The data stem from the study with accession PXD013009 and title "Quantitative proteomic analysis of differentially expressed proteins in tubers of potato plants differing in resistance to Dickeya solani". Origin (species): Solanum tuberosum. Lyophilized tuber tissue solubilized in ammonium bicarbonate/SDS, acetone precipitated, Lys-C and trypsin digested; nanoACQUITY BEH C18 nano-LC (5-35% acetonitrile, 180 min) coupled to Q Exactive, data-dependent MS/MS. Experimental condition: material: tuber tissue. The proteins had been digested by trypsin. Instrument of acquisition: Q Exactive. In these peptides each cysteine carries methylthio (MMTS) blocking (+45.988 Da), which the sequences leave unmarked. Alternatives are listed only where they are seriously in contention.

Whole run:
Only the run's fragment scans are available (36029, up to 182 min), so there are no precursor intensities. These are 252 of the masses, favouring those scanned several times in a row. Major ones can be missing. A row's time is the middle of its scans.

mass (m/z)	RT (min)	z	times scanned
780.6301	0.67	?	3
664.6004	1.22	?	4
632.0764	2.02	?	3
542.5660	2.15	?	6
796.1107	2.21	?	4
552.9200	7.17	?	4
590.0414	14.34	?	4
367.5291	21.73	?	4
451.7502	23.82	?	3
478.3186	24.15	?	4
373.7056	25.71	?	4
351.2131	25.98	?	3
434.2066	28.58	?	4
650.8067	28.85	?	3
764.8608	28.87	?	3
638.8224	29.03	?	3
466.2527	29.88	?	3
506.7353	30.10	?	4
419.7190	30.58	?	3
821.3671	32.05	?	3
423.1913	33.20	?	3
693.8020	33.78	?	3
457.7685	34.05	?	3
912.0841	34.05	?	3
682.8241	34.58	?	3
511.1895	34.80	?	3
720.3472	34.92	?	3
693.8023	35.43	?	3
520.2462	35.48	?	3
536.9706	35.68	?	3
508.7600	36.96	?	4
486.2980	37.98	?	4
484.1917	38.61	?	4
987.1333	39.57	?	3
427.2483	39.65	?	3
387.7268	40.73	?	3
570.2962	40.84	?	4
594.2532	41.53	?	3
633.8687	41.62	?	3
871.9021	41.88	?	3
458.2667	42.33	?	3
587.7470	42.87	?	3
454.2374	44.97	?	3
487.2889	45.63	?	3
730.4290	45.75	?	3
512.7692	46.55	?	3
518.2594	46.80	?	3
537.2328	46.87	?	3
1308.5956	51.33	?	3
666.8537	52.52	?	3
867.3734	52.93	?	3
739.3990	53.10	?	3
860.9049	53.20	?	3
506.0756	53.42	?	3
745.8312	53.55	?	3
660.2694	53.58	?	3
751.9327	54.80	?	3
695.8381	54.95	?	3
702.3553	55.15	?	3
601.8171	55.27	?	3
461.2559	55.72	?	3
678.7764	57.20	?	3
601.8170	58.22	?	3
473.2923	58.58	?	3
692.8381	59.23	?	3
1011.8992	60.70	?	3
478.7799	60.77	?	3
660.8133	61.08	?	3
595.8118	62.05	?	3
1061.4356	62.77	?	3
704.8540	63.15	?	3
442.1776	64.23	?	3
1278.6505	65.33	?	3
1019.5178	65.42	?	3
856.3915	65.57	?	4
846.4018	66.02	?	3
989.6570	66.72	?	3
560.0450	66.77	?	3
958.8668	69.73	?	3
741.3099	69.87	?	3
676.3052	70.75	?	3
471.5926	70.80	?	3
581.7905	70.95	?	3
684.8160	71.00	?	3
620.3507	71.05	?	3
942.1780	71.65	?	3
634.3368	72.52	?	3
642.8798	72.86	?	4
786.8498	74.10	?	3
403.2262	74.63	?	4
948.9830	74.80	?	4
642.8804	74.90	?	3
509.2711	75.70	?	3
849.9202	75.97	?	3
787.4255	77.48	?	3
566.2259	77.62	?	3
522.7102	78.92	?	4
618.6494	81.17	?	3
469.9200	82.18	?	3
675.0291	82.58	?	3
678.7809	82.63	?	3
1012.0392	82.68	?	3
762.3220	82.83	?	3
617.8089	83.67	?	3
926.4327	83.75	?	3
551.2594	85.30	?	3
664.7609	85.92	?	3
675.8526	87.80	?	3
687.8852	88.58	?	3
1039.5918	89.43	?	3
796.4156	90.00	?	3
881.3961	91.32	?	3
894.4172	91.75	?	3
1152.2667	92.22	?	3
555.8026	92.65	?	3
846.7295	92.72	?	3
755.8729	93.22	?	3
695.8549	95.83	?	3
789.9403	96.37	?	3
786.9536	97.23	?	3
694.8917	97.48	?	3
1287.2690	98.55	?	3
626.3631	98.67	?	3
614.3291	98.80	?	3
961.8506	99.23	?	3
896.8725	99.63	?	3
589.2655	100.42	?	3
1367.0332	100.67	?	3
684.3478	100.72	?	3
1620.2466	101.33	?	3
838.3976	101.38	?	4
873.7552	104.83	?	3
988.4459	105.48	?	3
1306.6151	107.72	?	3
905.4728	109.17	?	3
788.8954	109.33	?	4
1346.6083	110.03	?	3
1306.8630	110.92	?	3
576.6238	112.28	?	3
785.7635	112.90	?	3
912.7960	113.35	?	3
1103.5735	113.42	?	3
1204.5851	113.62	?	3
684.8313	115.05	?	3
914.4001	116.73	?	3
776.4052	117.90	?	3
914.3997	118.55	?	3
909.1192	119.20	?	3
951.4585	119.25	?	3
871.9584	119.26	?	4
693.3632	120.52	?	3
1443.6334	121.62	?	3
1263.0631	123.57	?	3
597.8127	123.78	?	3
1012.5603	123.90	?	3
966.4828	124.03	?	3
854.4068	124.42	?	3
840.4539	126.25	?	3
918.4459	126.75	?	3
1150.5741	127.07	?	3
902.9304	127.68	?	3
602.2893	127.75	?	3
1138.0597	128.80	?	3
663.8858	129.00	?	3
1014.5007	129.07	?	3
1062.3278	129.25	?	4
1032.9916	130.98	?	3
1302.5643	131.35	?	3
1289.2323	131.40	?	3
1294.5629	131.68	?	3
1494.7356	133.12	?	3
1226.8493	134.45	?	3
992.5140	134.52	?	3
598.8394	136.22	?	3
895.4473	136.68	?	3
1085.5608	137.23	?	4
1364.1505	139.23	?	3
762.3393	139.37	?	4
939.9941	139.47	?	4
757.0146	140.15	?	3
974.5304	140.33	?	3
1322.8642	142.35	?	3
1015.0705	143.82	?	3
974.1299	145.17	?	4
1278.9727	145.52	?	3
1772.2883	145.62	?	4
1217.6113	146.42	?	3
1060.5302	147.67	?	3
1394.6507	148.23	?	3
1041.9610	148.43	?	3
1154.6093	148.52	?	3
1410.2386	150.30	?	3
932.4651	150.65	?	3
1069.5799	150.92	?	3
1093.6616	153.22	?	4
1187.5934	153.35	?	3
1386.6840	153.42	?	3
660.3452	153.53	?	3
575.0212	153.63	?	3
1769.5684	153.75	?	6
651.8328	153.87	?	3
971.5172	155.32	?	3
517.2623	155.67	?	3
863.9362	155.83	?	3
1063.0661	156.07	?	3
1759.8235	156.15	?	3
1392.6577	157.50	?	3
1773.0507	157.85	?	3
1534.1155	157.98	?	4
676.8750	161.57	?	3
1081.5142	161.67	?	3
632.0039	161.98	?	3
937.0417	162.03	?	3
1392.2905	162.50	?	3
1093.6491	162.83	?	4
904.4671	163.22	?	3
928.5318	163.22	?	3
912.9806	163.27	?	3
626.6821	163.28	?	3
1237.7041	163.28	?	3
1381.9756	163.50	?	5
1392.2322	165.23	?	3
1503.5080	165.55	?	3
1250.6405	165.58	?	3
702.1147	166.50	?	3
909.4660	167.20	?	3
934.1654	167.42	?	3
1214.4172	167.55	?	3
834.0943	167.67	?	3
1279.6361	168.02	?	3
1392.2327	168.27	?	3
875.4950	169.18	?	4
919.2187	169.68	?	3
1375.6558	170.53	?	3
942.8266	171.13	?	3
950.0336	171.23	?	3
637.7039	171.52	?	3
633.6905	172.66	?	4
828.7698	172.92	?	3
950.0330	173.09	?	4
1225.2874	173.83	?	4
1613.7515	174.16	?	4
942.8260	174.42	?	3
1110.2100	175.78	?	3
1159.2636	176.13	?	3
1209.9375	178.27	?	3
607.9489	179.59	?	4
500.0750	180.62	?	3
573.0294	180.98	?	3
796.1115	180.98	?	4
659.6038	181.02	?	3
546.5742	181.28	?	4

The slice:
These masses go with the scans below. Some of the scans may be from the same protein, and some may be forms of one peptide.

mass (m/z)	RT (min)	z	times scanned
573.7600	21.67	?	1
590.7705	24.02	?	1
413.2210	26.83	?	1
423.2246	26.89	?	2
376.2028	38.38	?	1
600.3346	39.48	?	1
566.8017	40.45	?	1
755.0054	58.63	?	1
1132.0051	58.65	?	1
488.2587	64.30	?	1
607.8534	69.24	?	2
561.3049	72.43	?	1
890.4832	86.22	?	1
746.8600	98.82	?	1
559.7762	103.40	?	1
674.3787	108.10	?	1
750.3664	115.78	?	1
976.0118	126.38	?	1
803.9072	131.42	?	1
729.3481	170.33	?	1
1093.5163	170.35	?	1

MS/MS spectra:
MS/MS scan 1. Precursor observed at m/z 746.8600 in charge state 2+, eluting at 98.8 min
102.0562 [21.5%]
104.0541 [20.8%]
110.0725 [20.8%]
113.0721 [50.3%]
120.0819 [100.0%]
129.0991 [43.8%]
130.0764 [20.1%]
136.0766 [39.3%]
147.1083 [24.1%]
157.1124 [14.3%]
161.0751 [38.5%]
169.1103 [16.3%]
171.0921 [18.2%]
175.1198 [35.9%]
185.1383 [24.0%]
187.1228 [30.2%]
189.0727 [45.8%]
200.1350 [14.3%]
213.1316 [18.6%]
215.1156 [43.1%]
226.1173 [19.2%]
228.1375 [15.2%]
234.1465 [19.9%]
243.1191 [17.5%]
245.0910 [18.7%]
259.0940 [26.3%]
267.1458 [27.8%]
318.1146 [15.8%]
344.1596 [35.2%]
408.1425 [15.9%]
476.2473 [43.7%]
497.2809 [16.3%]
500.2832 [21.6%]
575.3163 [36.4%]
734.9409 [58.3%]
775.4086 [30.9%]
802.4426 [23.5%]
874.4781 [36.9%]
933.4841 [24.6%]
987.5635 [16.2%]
Match: GMEELMNIVNQSK [0.99]
From: NADH dehydrogenase [ubiquinone] 1 alpha subcomplex subunit 6 (KY290_009131, A0ABQ7WCJ7)
Peak labels:
ion	m/z
imm E	102.0562
imm M	104.0541
a2	161.0751
b2	189.0727
y2	234.1465
b3	318.1146
y4	476.2473
y5	575.3163
y7	802.4426
y8	933.4841
Likely also present: VDEYIVFQPLDR [z=2] - y1 175.1198, y4 500.2832, y6 775.4086, y7 874.4781, y8 987.5635

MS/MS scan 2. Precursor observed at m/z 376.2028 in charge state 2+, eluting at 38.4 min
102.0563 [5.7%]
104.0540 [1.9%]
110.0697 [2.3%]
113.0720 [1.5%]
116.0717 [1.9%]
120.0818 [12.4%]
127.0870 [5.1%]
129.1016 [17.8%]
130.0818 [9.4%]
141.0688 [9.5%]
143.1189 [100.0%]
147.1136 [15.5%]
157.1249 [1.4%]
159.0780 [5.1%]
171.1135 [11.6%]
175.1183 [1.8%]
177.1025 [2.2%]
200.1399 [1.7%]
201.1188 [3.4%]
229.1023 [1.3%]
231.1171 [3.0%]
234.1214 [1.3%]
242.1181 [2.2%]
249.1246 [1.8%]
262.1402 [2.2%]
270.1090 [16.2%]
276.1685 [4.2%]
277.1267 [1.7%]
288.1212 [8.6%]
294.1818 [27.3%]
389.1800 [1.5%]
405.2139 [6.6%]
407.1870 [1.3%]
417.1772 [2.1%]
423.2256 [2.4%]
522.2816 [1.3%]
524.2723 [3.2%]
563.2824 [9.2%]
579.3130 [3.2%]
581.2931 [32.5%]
Match: GLGTEFK [0.98]
From: Cell division cycle protein 48 (LOC102600114, M1BJD2)
Peak labels:
ion	m/z
imm E	102.0563
imm F	120.0818
y1-H2O	129.1016
a2	143.1189
y1	147.1136
GT internal	159.0780
b2	171.1135
a3	200.1399
GTE-H2O internal	270.1090
GTE internal	288.1212
y2	294.1818
y3-H2O	405.2139
y3	423.2256
y4	524.2723
y5-H2O	563.2824
y5	581.2931

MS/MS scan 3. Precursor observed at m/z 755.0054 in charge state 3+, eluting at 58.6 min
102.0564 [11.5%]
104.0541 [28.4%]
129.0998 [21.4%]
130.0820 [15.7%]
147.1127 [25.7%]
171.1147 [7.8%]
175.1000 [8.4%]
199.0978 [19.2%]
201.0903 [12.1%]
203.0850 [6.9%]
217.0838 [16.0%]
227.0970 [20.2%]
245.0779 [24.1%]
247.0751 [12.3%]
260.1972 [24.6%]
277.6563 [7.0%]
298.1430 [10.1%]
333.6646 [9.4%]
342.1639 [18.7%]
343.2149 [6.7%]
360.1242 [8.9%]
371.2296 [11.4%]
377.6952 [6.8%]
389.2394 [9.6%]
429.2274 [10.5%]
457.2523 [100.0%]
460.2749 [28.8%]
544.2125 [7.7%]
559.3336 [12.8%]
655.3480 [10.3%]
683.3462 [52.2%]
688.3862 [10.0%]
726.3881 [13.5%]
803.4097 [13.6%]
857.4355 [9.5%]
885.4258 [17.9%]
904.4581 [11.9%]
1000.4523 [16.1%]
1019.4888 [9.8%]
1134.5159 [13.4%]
Match: RSVNPEAMDEDDTDEVAEIK [0.99]
From: Cell division cycle protein 48 (LOC102600114, M1BJD2)
Peak labels:
ion	m/z
imm E	102.0564
imm M	104.0541
y1	147.1127
VA internal	171.1147
AM internal	203.0850
DT internal	217.0838
DE internal	245.0779
MD internal	247.0751
y2	260.1972
b5 2+	277.6563
b6-NH3 2+	333.6646
y3-H2O	371.2296
b7 2+	377.6952
y3	389.2394
b4	457.2523
y4	460.2749
a6	655.3480
b6	683.3462
y6	688.3862
y7	803.4097
a8	857.4355
b8	885.4258
y8	904.4581
b9	1000.4523
y9	1019.4888
y10	1134.5159

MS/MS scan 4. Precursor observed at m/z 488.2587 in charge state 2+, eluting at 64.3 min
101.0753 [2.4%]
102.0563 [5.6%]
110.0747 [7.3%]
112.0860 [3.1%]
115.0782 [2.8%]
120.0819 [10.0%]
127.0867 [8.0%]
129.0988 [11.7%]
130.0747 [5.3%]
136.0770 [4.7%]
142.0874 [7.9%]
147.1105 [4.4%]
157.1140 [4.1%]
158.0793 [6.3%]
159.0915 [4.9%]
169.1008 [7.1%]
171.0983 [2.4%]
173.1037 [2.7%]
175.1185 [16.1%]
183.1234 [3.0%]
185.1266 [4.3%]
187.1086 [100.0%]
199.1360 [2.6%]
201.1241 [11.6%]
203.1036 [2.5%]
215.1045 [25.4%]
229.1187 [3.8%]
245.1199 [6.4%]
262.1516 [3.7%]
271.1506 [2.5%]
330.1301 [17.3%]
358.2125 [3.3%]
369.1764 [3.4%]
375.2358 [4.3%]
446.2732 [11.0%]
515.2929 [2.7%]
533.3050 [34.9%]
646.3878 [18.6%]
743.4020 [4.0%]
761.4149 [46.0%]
Match: DVDLSALSR [0.99]
From: Cell division cycle protein 48 (LOC102600114, M1BJD2)
Peak labels:
ion	m/z
imm R-NH3	112.0860
y1	175.1185
a2	187.1086
LS internal	201.1241
b2	215.1045
DL internal	229.1187
y2	262.1516
b3	330.1301
y3-NH3	358.2125
y3	375.2358
y4	446.2732
y5-H2O	515.2929
y5	533.3050
y6	646.3878
y7-H2O	743.4020
y7	761.4149

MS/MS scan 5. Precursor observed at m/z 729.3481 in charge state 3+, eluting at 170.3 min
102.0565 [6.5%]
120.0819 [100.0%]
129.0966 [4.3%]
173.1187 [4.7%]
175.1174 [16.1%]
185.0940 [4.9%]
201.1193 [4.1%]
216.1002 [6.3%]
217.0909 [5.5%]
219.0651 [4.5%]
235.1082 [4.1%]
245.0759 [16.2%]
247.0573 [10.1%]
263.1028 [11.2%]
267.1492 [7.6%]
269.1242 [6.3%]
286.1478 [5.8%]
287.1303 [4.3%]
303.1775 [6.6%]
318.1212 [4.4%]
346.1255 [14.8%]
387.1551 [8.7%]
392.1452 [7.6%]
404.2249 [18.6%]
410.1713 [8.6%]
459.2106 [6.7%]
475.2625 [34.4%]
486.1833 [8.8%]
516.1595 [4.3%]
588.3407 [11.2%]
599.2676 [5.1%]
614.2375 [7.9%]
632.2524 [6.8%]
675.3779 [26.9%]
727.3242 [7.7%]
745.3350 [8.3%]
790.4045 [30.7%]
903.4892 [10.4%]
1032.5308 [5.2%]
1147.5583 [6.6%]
Match: QSAPCVLFFDELDSIATQR [0.99]
From: Cell division cycle protein 48 (LOC102600114, M1BJD2)
Peak labels:
ion	m/z
imm E	102.0565
imm F	120.0819
y1	175.1174
b2	216.1002
FD-CO internal	235.1082
DE internal	245.0759
PC internal	247.0573
FD internal	263.1028
b3-H2O	269.1242
y2-NH3	286.1478
y2	303.1775
PCV internal	346.1255
FDE internal	392.1452
y3	404.2249
FFD internal	410.1713
PCVL internal	459.2106
y4	475.2625
b5-NH3	516.1595
y5	588.3407
b6-H2O	614.2375
b6	632.2524
y6	675.3779
b7-H2O	727.3242
b7	745.3350
y7	790.4045
y8	903.4892
y9	1032.5308
y10	1147.5583

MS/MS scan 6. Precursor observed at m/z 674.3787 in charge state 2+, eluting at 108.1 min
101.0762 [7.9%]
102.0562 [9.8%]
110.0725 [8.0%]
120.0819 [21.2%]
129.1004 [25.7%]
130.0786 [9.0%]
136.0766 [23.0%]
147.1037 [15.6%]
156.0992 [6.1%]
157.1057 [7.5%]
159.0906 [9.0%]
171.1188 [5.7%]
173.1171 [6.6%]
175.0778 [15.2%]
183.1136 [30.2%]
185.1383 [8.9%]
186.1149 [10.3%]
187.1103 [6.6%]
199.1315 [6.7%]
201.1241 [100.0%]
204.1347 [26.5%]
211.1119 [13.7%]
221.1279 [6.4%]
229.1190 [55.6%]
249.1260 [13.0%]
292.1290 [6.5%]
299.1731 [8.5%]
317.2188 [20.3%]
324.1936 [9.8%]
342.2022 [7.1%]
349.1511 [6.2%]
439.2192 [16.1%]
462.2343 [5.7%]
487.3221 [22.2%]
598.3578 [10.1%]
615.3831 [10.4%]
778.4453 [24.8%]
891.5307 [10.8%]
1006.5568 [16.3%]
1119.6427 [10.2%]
Match: EVLDLYQGLLGK [0.99]
From: Uncharacterized protein (LOC102579680, M1CCF6)
Peak labels:
ion	m/z
a1	102.0562
imm Y	136.0766
y2-NH3	187.1103
a2	201.1241
y2	204.1347
b2	229.1190
YQ internal	292.1290
QGL internal	299.1731
y3	317.2188
b3-H2O	324.1936
b3	342.2022
YQG internal	349.1511
b4-H2O	439.2192
LYQG internal	462.2343
y5	487.3221
y6-NH3	598.3578
y6	615.3831
y7	778.4453
y8	891.5307
y9	1006.5568
y10	1119.6427

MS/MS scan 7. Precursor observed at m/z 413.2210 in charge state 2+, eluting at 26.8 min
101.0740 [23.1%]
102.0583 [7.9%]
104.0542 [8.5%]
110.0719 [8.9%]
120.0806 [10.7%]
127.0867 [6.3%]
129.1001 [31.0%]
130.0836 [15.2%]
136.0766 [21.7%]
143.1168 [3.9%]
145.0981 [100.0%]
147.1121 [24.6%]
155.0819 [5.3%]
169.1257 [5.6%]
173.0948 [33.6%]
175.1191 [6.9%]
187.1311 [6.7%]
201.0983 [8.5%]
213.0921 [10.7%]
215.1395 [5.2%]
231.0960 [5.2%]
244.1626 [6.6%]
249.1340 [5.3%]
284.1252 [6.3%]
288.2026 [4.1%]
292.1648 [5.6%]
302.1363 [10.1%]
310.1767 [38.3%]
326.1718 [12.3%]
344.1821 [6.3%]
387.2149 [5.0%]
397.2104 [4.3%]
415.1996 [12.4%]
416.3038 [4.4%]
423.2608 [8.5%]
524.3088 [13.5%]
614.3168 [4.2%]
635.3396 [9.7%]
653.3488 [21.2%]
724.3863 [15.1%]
Match: TAETLYK [0.99]
From: Patellin-3 (KY290_007826, A0ABQ7W8V1)
Peak labels:
ion	m/z
imm Y	136.0766
a2	145.0981
y1	147.1121
b2-H2O	155.0819
b2	173.0948
TL internal	215.1395
ET internal	231.0960
b3-H2O	284.1252
y2-H2O	292.1648
b3	302.1363
y2	310.1767
ETL-H2O internal	326.1718
ETL internal	344.1821
y3	423.2608
y4	524.3088
y5-H2O	635.3396
y5	653.3488
y6	724.3863

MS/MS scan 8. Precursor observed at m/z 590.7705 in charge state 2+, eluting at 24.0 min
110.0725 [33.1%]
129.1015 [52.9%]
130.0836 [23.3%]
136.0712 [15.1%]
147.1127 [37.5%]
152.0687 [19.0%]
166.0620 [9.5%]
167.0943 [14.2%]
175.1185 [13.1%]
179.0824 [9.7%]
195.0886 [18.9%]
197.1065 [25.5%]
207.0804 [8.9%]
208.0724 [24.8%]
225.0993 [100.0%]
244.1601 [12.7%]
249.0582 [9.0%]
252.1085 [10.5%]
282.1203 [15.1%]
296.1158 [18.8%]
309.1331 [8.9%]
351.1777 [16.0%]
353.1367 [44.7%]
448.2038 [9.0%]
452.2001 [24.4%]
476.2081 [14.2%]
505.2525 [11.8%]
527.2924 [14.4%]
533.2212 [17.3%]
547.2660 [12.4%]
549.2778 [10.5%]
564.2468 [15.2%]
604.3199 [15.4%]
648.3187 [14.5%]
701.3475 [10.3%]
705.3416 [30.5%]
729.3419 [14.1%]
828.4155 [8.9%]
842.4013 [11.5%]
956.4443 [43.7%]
Match: SHGGHGPVVGCK [0.99]
From: Osmotin-like protein (KY290_008350, A0ABQ7WA43)
Peak labels:
ion	m/z
imm H	110.0725
y1-H2O	129.1015
y1	147.1127
HG-CO internal	167.0943
HG internal	195.0886
a2	197.1065
b2	225.0993
HGG internal	252.1085
b3	282.1203
GGHG internal	309.1331
y4	452.2001
b6	533.2212
y6	648.3187
a8	701.3475
y7	705.3416
b8	729.3419
b9	828.4155
y8	842.4013
y10	956.4443

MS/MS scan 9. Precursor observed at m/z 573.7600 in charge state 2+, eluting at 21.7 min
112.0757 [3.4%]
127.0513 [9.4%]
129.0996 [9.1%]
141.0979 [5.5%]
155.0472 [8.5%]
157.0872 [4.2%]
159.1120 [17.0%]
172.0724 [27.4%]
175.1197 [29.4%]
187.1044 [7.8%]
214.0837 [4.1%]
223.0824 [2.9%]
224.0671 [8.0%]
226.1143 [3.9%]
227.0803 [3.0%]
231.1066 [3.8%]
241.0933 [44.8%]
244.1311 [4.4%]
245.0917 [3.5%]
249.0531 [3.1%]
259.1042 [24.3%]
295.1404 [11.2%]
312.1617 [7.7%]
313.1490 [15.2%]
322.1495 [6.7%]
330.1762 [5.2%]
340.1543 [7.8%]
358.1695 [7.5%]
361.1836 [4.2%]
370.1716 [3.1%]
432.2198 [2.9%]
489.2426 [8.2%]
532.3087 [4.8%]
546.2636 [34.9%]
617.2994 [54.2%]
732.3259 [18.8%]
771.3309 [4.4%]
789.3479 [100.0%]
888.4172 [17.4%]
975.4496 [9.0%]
Match: GNSVGDAGGAADR [0.99]
From: Cell division cycle protein 48 (LOC102600114, M1BJD2)
Peak labels:
ion	m/z
b2-NH3	155.0472
b2	172.0724
y1	175.1197
a3	231.1066
b3-H2O	241.0933
SVG internal	244.1311
b3	259.1042
a4	330.1762
b4	358.1695
y3	361.1836
y4	432.2198
y5	489.2426
y6	546.2636
y7	617.2994
y8	732.3259
y9-H2O	771.3309
y9	789.3479
y10	888.4172
y11	975.4496

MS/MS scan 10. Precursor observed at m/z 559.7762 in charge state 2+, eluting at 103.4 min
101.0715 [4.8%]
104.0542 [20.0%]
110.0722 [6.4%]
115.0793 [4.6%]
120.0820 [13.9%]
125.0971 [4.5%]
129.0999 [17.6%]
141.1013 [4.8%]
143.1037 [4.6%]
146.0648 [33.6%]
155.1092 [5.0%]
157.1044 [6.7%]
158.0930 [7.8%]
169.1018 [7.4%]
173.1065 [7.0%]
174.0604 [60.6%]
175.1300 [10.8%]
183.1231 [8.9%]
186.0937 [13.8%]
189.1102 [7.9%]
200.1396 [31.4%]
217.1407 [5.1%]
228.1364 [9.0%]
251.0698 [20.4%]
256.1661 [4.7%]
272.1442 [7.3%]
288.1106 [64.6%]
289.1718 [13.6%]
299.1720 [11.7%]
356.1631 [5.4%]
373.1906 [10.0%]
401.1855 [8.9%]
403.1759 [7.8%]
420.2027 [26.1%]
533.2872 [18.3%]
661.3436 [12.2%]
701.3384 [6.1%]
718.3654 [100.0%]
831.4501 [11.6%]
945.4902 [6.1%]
Match: (ac)-MNIGQIMGGR [0.99]
From: Lipoxygenase (O49150)
Peak labels:
ion	m/z
imm Q	101.0715
imm M	104.0542
a1	146.0648
y1-NH3	158.0930
b1	174.0604
NI-CO internal	200.1396
NI internal	228.1364
IGQ internal	299.1720
a3	373.1906
b3	401.1855
y4-NH3	403.1759
y4	420.2027
y5	533.2872
y6	661.3436
y7-NH3	701.3384
y7	718.3654
y8	831.4501
y9	945.4902

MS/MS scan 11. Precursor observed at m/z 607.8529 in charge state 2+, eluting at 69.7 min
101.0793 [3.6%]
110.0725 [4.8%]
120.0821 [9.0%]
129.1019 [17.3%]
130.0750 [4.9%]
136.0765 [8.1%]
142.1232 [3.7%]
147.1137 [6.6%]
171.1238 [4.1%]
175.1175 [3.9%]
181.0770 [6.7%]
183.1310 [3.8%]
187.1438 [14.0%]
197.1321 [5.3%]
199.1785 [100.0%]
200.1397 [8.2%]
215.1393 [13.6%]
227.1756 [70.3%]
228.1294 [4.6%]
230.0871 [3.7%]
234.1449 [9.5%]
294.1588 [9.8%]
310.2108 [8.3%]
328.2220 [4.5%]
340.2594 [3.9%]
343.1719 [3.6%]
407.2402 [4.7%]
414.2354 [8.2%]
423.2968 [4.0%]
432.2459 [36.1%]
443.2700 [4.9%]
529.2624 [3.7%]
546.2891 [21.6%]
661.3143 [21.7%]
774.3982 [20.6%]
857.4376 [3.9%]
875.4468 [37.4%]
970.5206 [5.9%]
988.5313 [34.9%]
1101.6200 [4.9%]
Match: ILLTIDNPTSK [0.99]
From: Patellin-3 (KY290_007826, A0ABQ7W8V1)
Peak labels:
ion	m/z
y1-H2O	129.1019
y1	147.1137
LT-CO internal	187.1438
a2	199.1785
LT internal	215.1393
b2	227.1756
y2	234.1449
LLT-H2O internal	310.2108
LLT internal	328.2220
b3	340.2594
y4-H2O	414.2354
b4-H2O	423.2968
y4	432.2459
y5-NH3	529.2624
y5	546.2891
y6	661.3143
y7	774.3982
y8-H2O	857.4376
y8	875.4468
y9-H2O	970.5206
y9	988.5313
y10	1101.6200

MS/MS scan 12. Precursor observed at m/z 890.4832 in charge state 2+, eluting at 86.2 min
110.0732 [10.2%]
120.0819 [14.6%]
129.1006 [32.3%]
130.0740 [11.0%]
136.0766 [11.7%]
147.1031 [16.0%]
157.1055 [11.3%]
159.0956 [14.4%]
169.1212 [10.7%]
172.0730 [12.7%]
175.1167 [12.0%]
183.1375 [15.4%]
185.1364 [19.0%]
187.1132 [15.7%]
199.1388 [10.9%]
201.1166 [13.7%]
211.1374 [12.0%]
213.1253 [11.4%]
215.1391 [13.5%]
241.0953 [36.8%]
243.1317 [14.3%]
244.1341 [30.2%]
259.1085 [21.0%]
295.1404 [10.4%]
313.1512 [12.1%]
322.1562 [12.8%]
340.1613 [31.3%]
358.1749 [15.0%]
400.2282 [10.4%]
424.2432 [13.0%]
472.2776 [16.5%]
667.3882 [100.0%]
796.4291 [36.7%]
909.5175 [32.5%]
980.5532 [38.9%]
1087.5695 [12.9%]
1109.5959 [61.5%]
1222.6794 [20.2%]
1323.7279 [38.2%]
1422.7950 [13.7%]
Match: GNSVVTIEALEPVARPQ [0.99]
From: Small nuclear ribonucleoprotein G (KY290_007227, A0ABQ7W6C2)
Peak labels:
ion	m/z
b2	172.0730
TI internal	215.1391
b3-H2O	241.0953
b4-H2O	340.1613
b4	358.1749
y3	400.2282
y6	667.3882
y7	796.4291
y8	909.5175
y9	980.5532
y10	1109.5959
y11	1222.6794
y12	1323.7279
y13	1422.7950

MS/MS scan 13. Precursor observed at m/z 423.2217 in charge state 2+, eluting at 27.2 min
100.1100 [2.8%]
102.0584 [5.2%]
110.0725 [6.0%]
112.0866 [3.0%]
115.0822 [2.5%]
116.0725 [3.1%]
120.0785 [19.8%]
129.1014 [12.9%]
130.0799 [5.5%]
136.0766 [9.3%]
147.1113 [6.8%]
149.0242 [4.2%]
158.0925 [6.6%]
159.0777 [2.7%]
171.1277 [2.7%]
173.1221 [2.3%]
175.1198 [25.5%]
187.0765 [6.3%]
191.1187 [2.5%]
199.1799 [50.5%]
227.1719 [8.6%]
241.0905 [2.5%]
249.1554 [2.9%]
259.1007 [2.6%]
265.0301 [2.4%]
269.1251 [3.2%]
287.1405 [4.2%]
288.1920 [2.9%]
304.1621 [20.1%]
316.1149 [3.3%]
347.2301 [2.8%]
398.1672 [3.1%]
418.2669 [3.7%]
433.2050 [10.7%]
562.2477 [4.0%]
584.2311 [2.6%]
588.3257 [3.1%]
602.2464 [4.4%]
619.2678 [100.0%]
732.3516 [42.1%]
Match: ILGEEER [0.50]; LIGEEER [0.50]
From: START domain-containing protein (KY290_006550, A0ABQ7WHE4)
Peak labels, assuming the first:
ion	m/z
imm R-NH3	112.0866
y1-NH3	158.0925
y1	175.1198
a2	199.1799
b2	227.1719
y2-NH3	287.1405
y2	304.1621
GEE internal	316.1149
y3	433.2050
y4	562.2477
y5-NH3	602.2464
y5	619.2678
y6	732.3516

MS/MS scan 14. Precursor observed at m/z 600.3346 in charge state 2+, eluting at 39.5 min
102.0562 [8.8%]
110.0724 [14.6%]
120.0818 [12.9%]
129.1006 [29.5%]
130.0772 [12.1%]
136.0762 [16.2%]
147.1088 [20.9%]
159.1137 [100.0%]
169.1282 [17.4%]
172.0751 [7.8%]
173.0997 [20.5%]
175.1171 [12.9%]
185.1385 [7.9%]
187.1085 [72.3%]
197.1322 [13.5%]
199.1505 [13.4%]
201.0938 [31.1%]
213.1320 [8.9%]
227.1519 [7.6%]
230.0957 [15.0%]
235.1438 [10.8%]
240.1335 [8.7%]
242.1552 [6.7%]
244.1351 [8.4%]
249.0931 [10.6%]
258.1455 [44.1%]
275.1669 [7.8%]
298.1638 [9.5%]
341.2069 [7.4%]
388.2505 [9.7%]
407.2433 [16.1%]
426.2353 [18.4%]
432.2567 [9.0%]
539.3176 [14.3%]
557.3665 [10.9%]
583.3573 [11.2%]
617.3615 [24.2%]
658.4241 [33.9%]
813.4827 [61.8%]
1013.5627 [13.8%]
Match: SVAEPVTQIQK [0.99]
From: NADH:ubiquinone reductase (non-electrogenic) (KY290_014603, A0ABQ7VQ10)
Peak labels:
ion	m/z
imm E	102.0562
y1-H2O	129.1006
a2	159.1137
b2	187.1085
b3-H2O	240.1335
b3	258.1455
y2	275.1669
y3	388.2505
y7 2+	407.2433
PVTQ internal	426.2353
PVTQI internal	539.3176
y5	617.3615
y7	813.4827
y9	1013.5627

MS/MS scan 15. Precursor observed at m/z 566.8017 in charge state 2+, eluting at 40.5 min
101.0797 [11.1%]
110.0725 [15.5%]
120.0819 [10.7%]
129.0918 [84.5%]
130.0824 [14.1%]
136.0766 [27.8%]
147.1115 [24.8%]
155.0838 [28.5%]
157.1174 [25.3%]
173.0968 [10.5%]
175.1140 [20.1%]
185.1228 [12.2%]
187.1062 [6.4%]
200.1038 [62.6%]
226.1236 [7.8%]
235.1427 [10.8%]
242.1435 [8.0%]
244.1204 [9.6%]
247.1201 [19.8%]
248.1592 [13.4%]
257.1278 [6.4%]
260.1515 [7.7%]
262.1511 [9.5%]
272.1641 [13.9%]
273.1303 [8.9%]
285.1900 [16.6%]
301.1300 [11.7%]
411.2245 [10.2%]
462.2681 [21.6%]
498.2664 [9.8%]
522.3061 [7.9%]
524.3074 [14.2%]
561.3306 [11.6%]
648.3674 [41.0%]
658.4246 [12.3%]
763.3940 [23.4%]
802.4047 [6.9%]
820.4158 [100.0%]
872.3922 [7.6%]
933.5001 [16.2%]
Match: AGALGDSVTVSR [0.99]
From: 60S ribosomal protein L22 (KY290_037460, A0ABQ7TZD4)
Peak labels:
ion	m/z
b3	200.1038
y2	262.1511
y4	462.2681
y5	561.3306
y6	648.3674
y7	763.3940
y8-H2O	802.4047
y8	820.4158
y9	933.5001

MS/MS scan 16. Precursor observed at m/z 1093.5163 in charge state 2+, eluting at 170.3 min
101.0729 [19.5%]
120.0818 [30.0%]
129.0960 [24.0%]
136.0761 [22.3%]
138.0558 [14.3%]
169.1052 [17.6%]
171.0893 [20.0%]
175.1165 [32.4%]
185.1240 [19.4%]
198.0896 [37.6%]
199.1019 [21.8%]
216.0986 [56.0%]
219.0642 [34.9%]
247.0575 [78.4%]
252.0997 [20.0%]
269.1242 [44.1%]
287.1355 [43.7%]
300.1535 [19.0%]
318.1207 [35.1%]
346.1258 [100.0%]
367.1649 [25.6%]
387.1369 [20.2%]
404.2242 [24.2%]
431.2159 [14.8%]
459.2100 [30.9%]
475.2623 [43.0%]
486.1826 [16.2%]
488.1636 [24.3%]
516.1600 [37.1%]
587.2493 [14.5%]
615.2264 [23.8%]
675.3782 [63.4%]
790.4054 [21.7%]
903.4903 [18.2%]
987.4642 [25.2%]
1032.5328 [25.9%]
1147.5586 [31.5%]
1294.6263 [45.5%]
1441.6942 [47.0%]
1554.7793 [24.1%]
Same neutral mass as scan 5, in a different charge state and at about the same time. The peaks in common include that scan's y1, y3, y4, y6, y7, y8, y9 and y10.
Match: QSAPCVLFFDELDSIATQR [0.99]
From: Cell division cycle protein 48 (LOC102600114, M1BJD2)
Peak labels:
ion	m/z
a1	101.0729
imm F	120.0818
y1	175.1165
b2-H2O	198.0896
b2	216.0986
PC-CO internal	219.0642
PC internal	247.0575
b3-H2O	269.1242
b3	287.1355
PCV internal	346.1258
b4-NH3	367.1649
y3	404.2242
PCVL internal	459.2100
y4	475.2623
b5-NH3	516.1600
b6-NH3	615.2264
y6	675.3782
y7	790.4054
y8	903.4903
y9	1032.5328
y10	1147.5586
y11	1294.6263
y12	1441.6942
y13	1554.7793

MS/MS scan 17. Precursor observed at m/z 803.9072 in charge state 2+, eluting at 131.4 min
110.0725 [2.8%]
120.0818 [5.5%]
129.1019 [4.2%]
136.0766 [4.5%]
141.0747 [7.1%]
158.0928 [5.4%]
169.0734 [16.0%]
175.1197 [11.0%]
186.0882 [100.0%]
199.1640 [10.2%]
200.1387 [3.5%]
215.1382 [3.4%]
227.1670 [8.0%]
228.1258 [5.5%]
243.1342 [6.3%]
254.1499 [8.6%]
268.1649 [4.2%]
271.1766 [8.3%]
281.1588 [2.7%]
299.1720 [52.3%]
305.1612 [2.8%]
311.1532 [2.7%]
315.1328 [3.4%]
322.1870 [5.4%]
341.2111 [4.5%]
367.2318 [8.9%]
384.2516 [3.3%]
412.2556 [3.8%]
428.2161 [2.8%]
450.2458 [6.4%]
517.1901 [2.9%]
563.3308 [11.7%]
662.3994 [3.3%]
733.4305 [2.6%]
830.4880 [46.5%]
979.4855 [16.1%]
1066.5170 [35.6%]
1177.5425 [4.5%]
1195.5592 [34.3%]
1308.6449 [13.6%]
Match: ANLLESCPAVLQFR [0.99]
From: Osmotin-like protein (KY290_008350, A0ABQ7WA43)
Peak labels:
ion	m/z
imm F	120.0818
a2	158.0928
y1	175.1197
b2	186.0882
LE-CO internal	215.1382
LE internal	243.1342
PAV internal	268.1649
a3	271.1766
b3-H2O	281.1588
b3	299.1720
y2-NH3	305.1612
y2	322.1870
b4	412.2556
y3	450.2458
y4	563.3308
y5	662.3994
y6	733.4305
y7	830.4880
y8	979.4855
y9	1066.5170
y10-H2O	1177.5425
y10	1195.5592
y11	1308.6449

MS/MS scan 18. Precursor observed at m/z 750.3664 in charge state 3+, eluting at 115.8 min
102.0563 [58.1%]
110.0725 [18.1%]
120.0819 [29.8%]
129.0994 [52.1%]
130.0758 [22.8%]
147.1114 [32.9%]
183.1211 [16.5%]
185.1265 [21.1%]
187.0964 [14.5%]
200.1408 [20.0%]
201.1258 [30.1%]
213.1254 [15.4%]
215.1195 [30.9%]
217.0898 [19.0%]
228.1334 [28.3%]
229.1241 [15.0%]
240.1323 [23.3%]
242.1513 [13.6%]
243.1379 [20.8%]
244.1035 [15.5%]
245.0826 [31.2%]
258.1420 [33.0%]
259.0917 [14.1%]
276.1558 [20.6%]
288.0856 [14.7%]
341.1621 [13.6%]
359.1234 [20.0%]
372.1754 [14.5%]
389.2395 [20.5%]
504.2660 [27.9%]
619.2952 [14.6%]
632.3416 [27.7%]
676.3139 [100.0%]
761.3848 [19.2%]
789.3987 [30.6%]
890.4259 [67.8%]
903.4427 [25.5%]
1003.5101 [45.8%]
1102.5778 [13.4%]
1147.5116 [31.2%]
Match: KEFNIEELVDENLGDDLEK [0.99]
From: Patellin-3 (KY290_007826, A0ABQ7W8V1)
Peak labels:
ion	m/z
imm E	102.0563
imm F	120.0819
y1	147.1114
NI-CO internal	200.1408
NI internal	228.1334
b2-H2O	240.1323
b2	258.1420
EE internal	259.0917
y2	276.1558
IEE internal	372.1754
y3	389.2395
y4	504.2660
y5	619.2952
b5	632.3416
y6	676.3139
b6	761.3848
y7	789.3987
b7	890.4259
y8	903.4427
b8	1003.5101
b9	1102.5778
y10	1147.5116

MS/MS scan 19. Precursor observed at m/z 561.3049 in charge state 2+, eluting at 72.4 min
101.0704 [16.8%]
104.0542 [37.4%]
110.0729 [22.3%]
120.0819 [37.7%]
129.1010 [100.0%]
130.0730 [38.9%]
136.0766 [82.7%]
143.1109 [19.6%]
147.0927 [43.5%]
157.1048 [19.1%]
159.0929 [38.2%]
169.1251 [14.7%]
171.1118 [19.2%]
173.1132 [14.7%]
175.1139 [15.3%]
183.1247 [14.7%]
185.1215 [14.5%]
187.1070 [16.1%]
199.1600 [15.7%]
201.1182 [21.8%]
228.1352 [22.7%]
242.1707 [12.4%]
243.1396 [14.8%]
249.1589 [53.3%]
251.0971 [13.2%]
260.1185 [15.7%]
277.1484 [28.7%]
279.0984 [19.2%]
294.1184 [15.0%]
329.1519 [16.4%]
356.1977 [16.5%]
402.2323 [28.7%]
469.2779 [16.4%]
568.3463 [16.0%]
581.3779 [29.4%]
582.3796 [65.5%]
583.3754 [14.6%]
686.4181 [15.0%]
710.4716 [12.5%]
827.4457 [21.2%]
Match: KM(ox)PVFLQDK [0.45]; TVSANQFQVK [0.15]
From: Phosphatidylinositol N-acetylglucosaminyltransferase (KY290_023317, A0ABQ7V6Y8), if the peptide is right
Peak labels, assuming the first:
ion	m/z
imm Q	101.0704
imm M	104.0542
imm F	120.0819
y1-H2O	129.1010
y4-H2O 2+	243.1396

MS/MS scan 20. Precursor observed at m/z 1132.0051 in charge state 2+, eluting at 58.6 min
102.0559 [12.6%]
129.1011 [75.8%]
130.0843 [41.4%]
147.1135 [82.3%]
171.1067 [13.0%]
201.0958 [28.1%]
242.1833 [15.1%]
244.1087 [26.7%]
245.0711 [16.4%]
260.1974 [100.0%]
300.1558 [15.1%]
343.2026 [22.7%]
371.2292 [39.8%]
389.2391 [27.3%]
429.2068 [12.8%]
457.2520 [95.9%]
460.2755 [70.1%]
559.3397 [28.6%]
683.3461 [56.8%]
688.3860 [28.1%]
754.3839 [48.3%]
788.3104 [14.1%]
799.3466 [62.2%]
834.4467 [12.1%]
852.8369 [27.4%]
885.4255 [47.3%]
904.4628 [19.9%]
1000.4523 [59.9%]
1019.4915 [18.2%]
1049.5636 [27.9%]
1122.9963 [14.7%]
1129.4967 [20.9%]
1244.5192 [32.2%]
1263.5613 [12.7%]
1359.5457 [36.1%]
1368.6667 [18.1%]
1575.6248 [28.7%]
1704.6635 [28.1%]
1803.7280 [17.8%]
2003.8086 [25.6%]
Same neutral mass as scan 3, in a different charge state and at about the same time. Recurring here: that scan's b9, y1, y2, y3, y4, y6, y8 and y9.
Match: RSVNPEAMDEDDTDEVAEIK [0.99]
From: Cell division cycle protein 48 (LOC102600114, M1BJD2)
Peak labels:
ion	m/z
imm E	102.0559
y1-H2O	129.1011
y1-NH3	130.0843
y1	147.1135
y2	260.1974
EVA internal	300.1558
y3-H2O	371.2292
y3	389.2391
b4	457.2520
y4	460.2755
y5	559.3397
b6	683.3461
y6	688.3860
b7	754.3839
b14 2+	788.3104
b15 2+	852.8369
b8	885.4255
y8	904.4628
b9	1000.4523
y9	1019.4915
parent-H2O 2+	1122.9963
b10	1129.4967
b11	1244.5192
y11	1263.5613
b12	1359.5457
b14	1575.6248
b15	1704.6635
b16	1803.7280
b18	2003.8086

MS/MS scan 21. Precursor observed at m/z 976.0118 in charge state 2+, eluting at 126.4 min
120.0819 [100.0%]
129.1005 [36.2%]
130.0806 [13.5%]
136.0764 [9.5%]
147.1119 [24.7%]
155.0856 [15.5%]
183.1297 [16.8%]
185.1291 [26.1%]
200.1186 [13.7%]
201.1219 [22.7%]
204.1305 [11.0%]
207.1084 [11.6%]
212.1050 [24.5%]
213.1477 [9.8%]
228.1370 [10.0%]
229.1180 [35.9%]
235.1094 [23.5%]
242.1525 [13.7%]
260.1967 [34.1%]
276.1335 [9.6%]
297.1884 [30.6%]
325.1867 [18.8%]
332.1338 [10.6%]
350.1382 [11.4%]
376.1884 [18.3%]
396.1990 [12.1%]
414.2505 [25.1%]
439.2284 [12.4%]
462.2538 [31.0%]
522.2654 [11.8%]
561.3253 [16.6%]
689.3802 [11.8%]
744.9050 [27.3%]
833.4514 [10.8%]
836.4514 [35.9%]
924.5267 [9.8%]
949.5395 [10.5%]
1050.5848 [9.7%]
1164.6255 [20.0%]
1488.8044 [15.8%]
Match: LDFSPGGINTIFQVSDLK [0.99]
From: Patellin-3 (KY290_007826, A0ABQ7W8V1)
Peak labels:
ion	m/z
imm F	120.0819
y1-H2O	129.1005
y1	147.1119
a2	201.1219
PGG internal	212.1050
b2	229.1180
FS internal	235.1094
y2	260.1967
FQ internal	276.1335
PGGI internal	325.1867
b3	376.1884
PGGIN internal	439.2284
y4	462.2538
y5	561.3253
y6	689.3802
y14 2+	744.9050
y7	836.4514
y8	949.5395
y9	1050.5848
y10	1164.6255
y14	1488.8044

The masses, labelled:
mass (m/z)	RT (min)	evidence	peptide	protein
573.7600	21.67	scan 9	GNSVGDAGGAADR	Cell division cycle protein 48 (M1BJD2)
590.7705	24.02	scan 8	SHGGHGPVVGCK	Osmotin-like protein (A0ABQ7WA43)
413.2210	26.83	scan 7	TAETLYK	Patellin-3 (A0ABQ7W8V1)
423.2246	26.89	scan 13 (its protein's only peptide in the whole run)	ILGEEER (I or L uncertain)	START domain-containing protein (A0ABQ7WHE4) (rests on one peptide)
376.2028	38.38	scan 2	GLGTEFK	Cell division cycle protein 48 (M1BJD2)
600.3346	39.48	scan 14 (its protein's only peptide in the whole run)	SVAEPVTQIQK	NADH:ubiquinone reductase (non-electrogenic) (A0ABQ7VQ10) (rests on one peptide)
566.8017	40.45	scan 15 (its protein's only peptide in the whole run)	AGALGDSVTVSR	60S ribosomal protein L22 (A0ABQ7TZD4) (rests on one peptide)
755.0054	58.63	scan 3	RSVNPEAMDEDDTDEVAEIK	Cell division cycle protein 48 (M1BJD2)
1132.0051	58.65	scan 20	RSVNPEAMDEDDTDEVAEIK	Cell division cycle protein 48 (M1BJD2)
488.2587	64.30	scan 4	DVDLSALSR	Cell division cycle protein 48 (M1BJD2)
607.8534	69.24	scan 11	ILLTIDNPTSK	Patellin-3 (A0ABQ7W8V1)
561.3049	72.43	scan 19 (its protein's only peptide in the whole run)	KM(ox)PVFLQDK (only a guess)	Phosphatidylinositol N-acetylglucosaminyltransferase (A0ABQ7V6Y8), if the peptide is right (rests on one peptide)
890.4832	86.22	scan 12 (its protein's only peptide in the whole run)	GNSVVTIEALEPVARPQ	Small nuclear ribonucleoprotein G (A0ABQ7W6C2) (rests on one peptide)
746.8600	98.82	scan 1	GMEELMNIVNQSK	NADH dehydrogenase [ubiquinone] 1 alpha subcomplex subunit 6 (A0ABQ7WCJ7)
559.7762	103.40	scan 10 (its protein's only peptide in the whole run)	(ac)-MNIGQIMGGR	Lipoxygenase (O49150) (rests on one peptide)
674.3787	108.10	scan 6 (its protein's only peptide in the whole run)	EVLDLYQGLLGK	Uncharacterized protein (M1CCF6) (rests on one peptide)
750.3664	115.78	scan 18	KEFNIEELVDENLGDDLEK	Patellin-3 (A0ABQ7W8V1)
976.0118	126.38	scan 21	LDFSPGGINTIFQVSDLK	Patellin-3 (A0ABQ7W8V1)
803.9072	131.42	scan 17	ANLLESCPAVLQFR	Osmotin-like protein (A0ABQ7WA43)
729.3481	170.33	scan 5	QSAPCVLFFDELDSIATQR	Cell division cycle protein 48 (M1BJD2)
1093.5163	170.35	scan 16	QSAPCVLFFDELDSIATQR	Cell division cycle protein 48 (M1BJD2)

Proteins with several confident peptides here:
- Scans 2, 3, 4, 5, 9, 16 and 20: 5 peptides of Cell division cycle protein 48 (LOC102600114, M1BJD2). These scans cover residues 573-604, 674-682, 718-737 and 772-778 of its 810 residues.
- Scans 7, 11, 18 and 21: 4 peptides of Patellin-3 (KY290_007826, A0ABQ7W8V1). These scans cover residues 192-210, 266-283, 351-357 and 466-476 of its 491 residues.
- Scans 8 and 17: 2 peptides of Osmotin-like protein (KY290_008350, A0ABQ7WA43). These scans cover residues 161-186 of its 251 residues.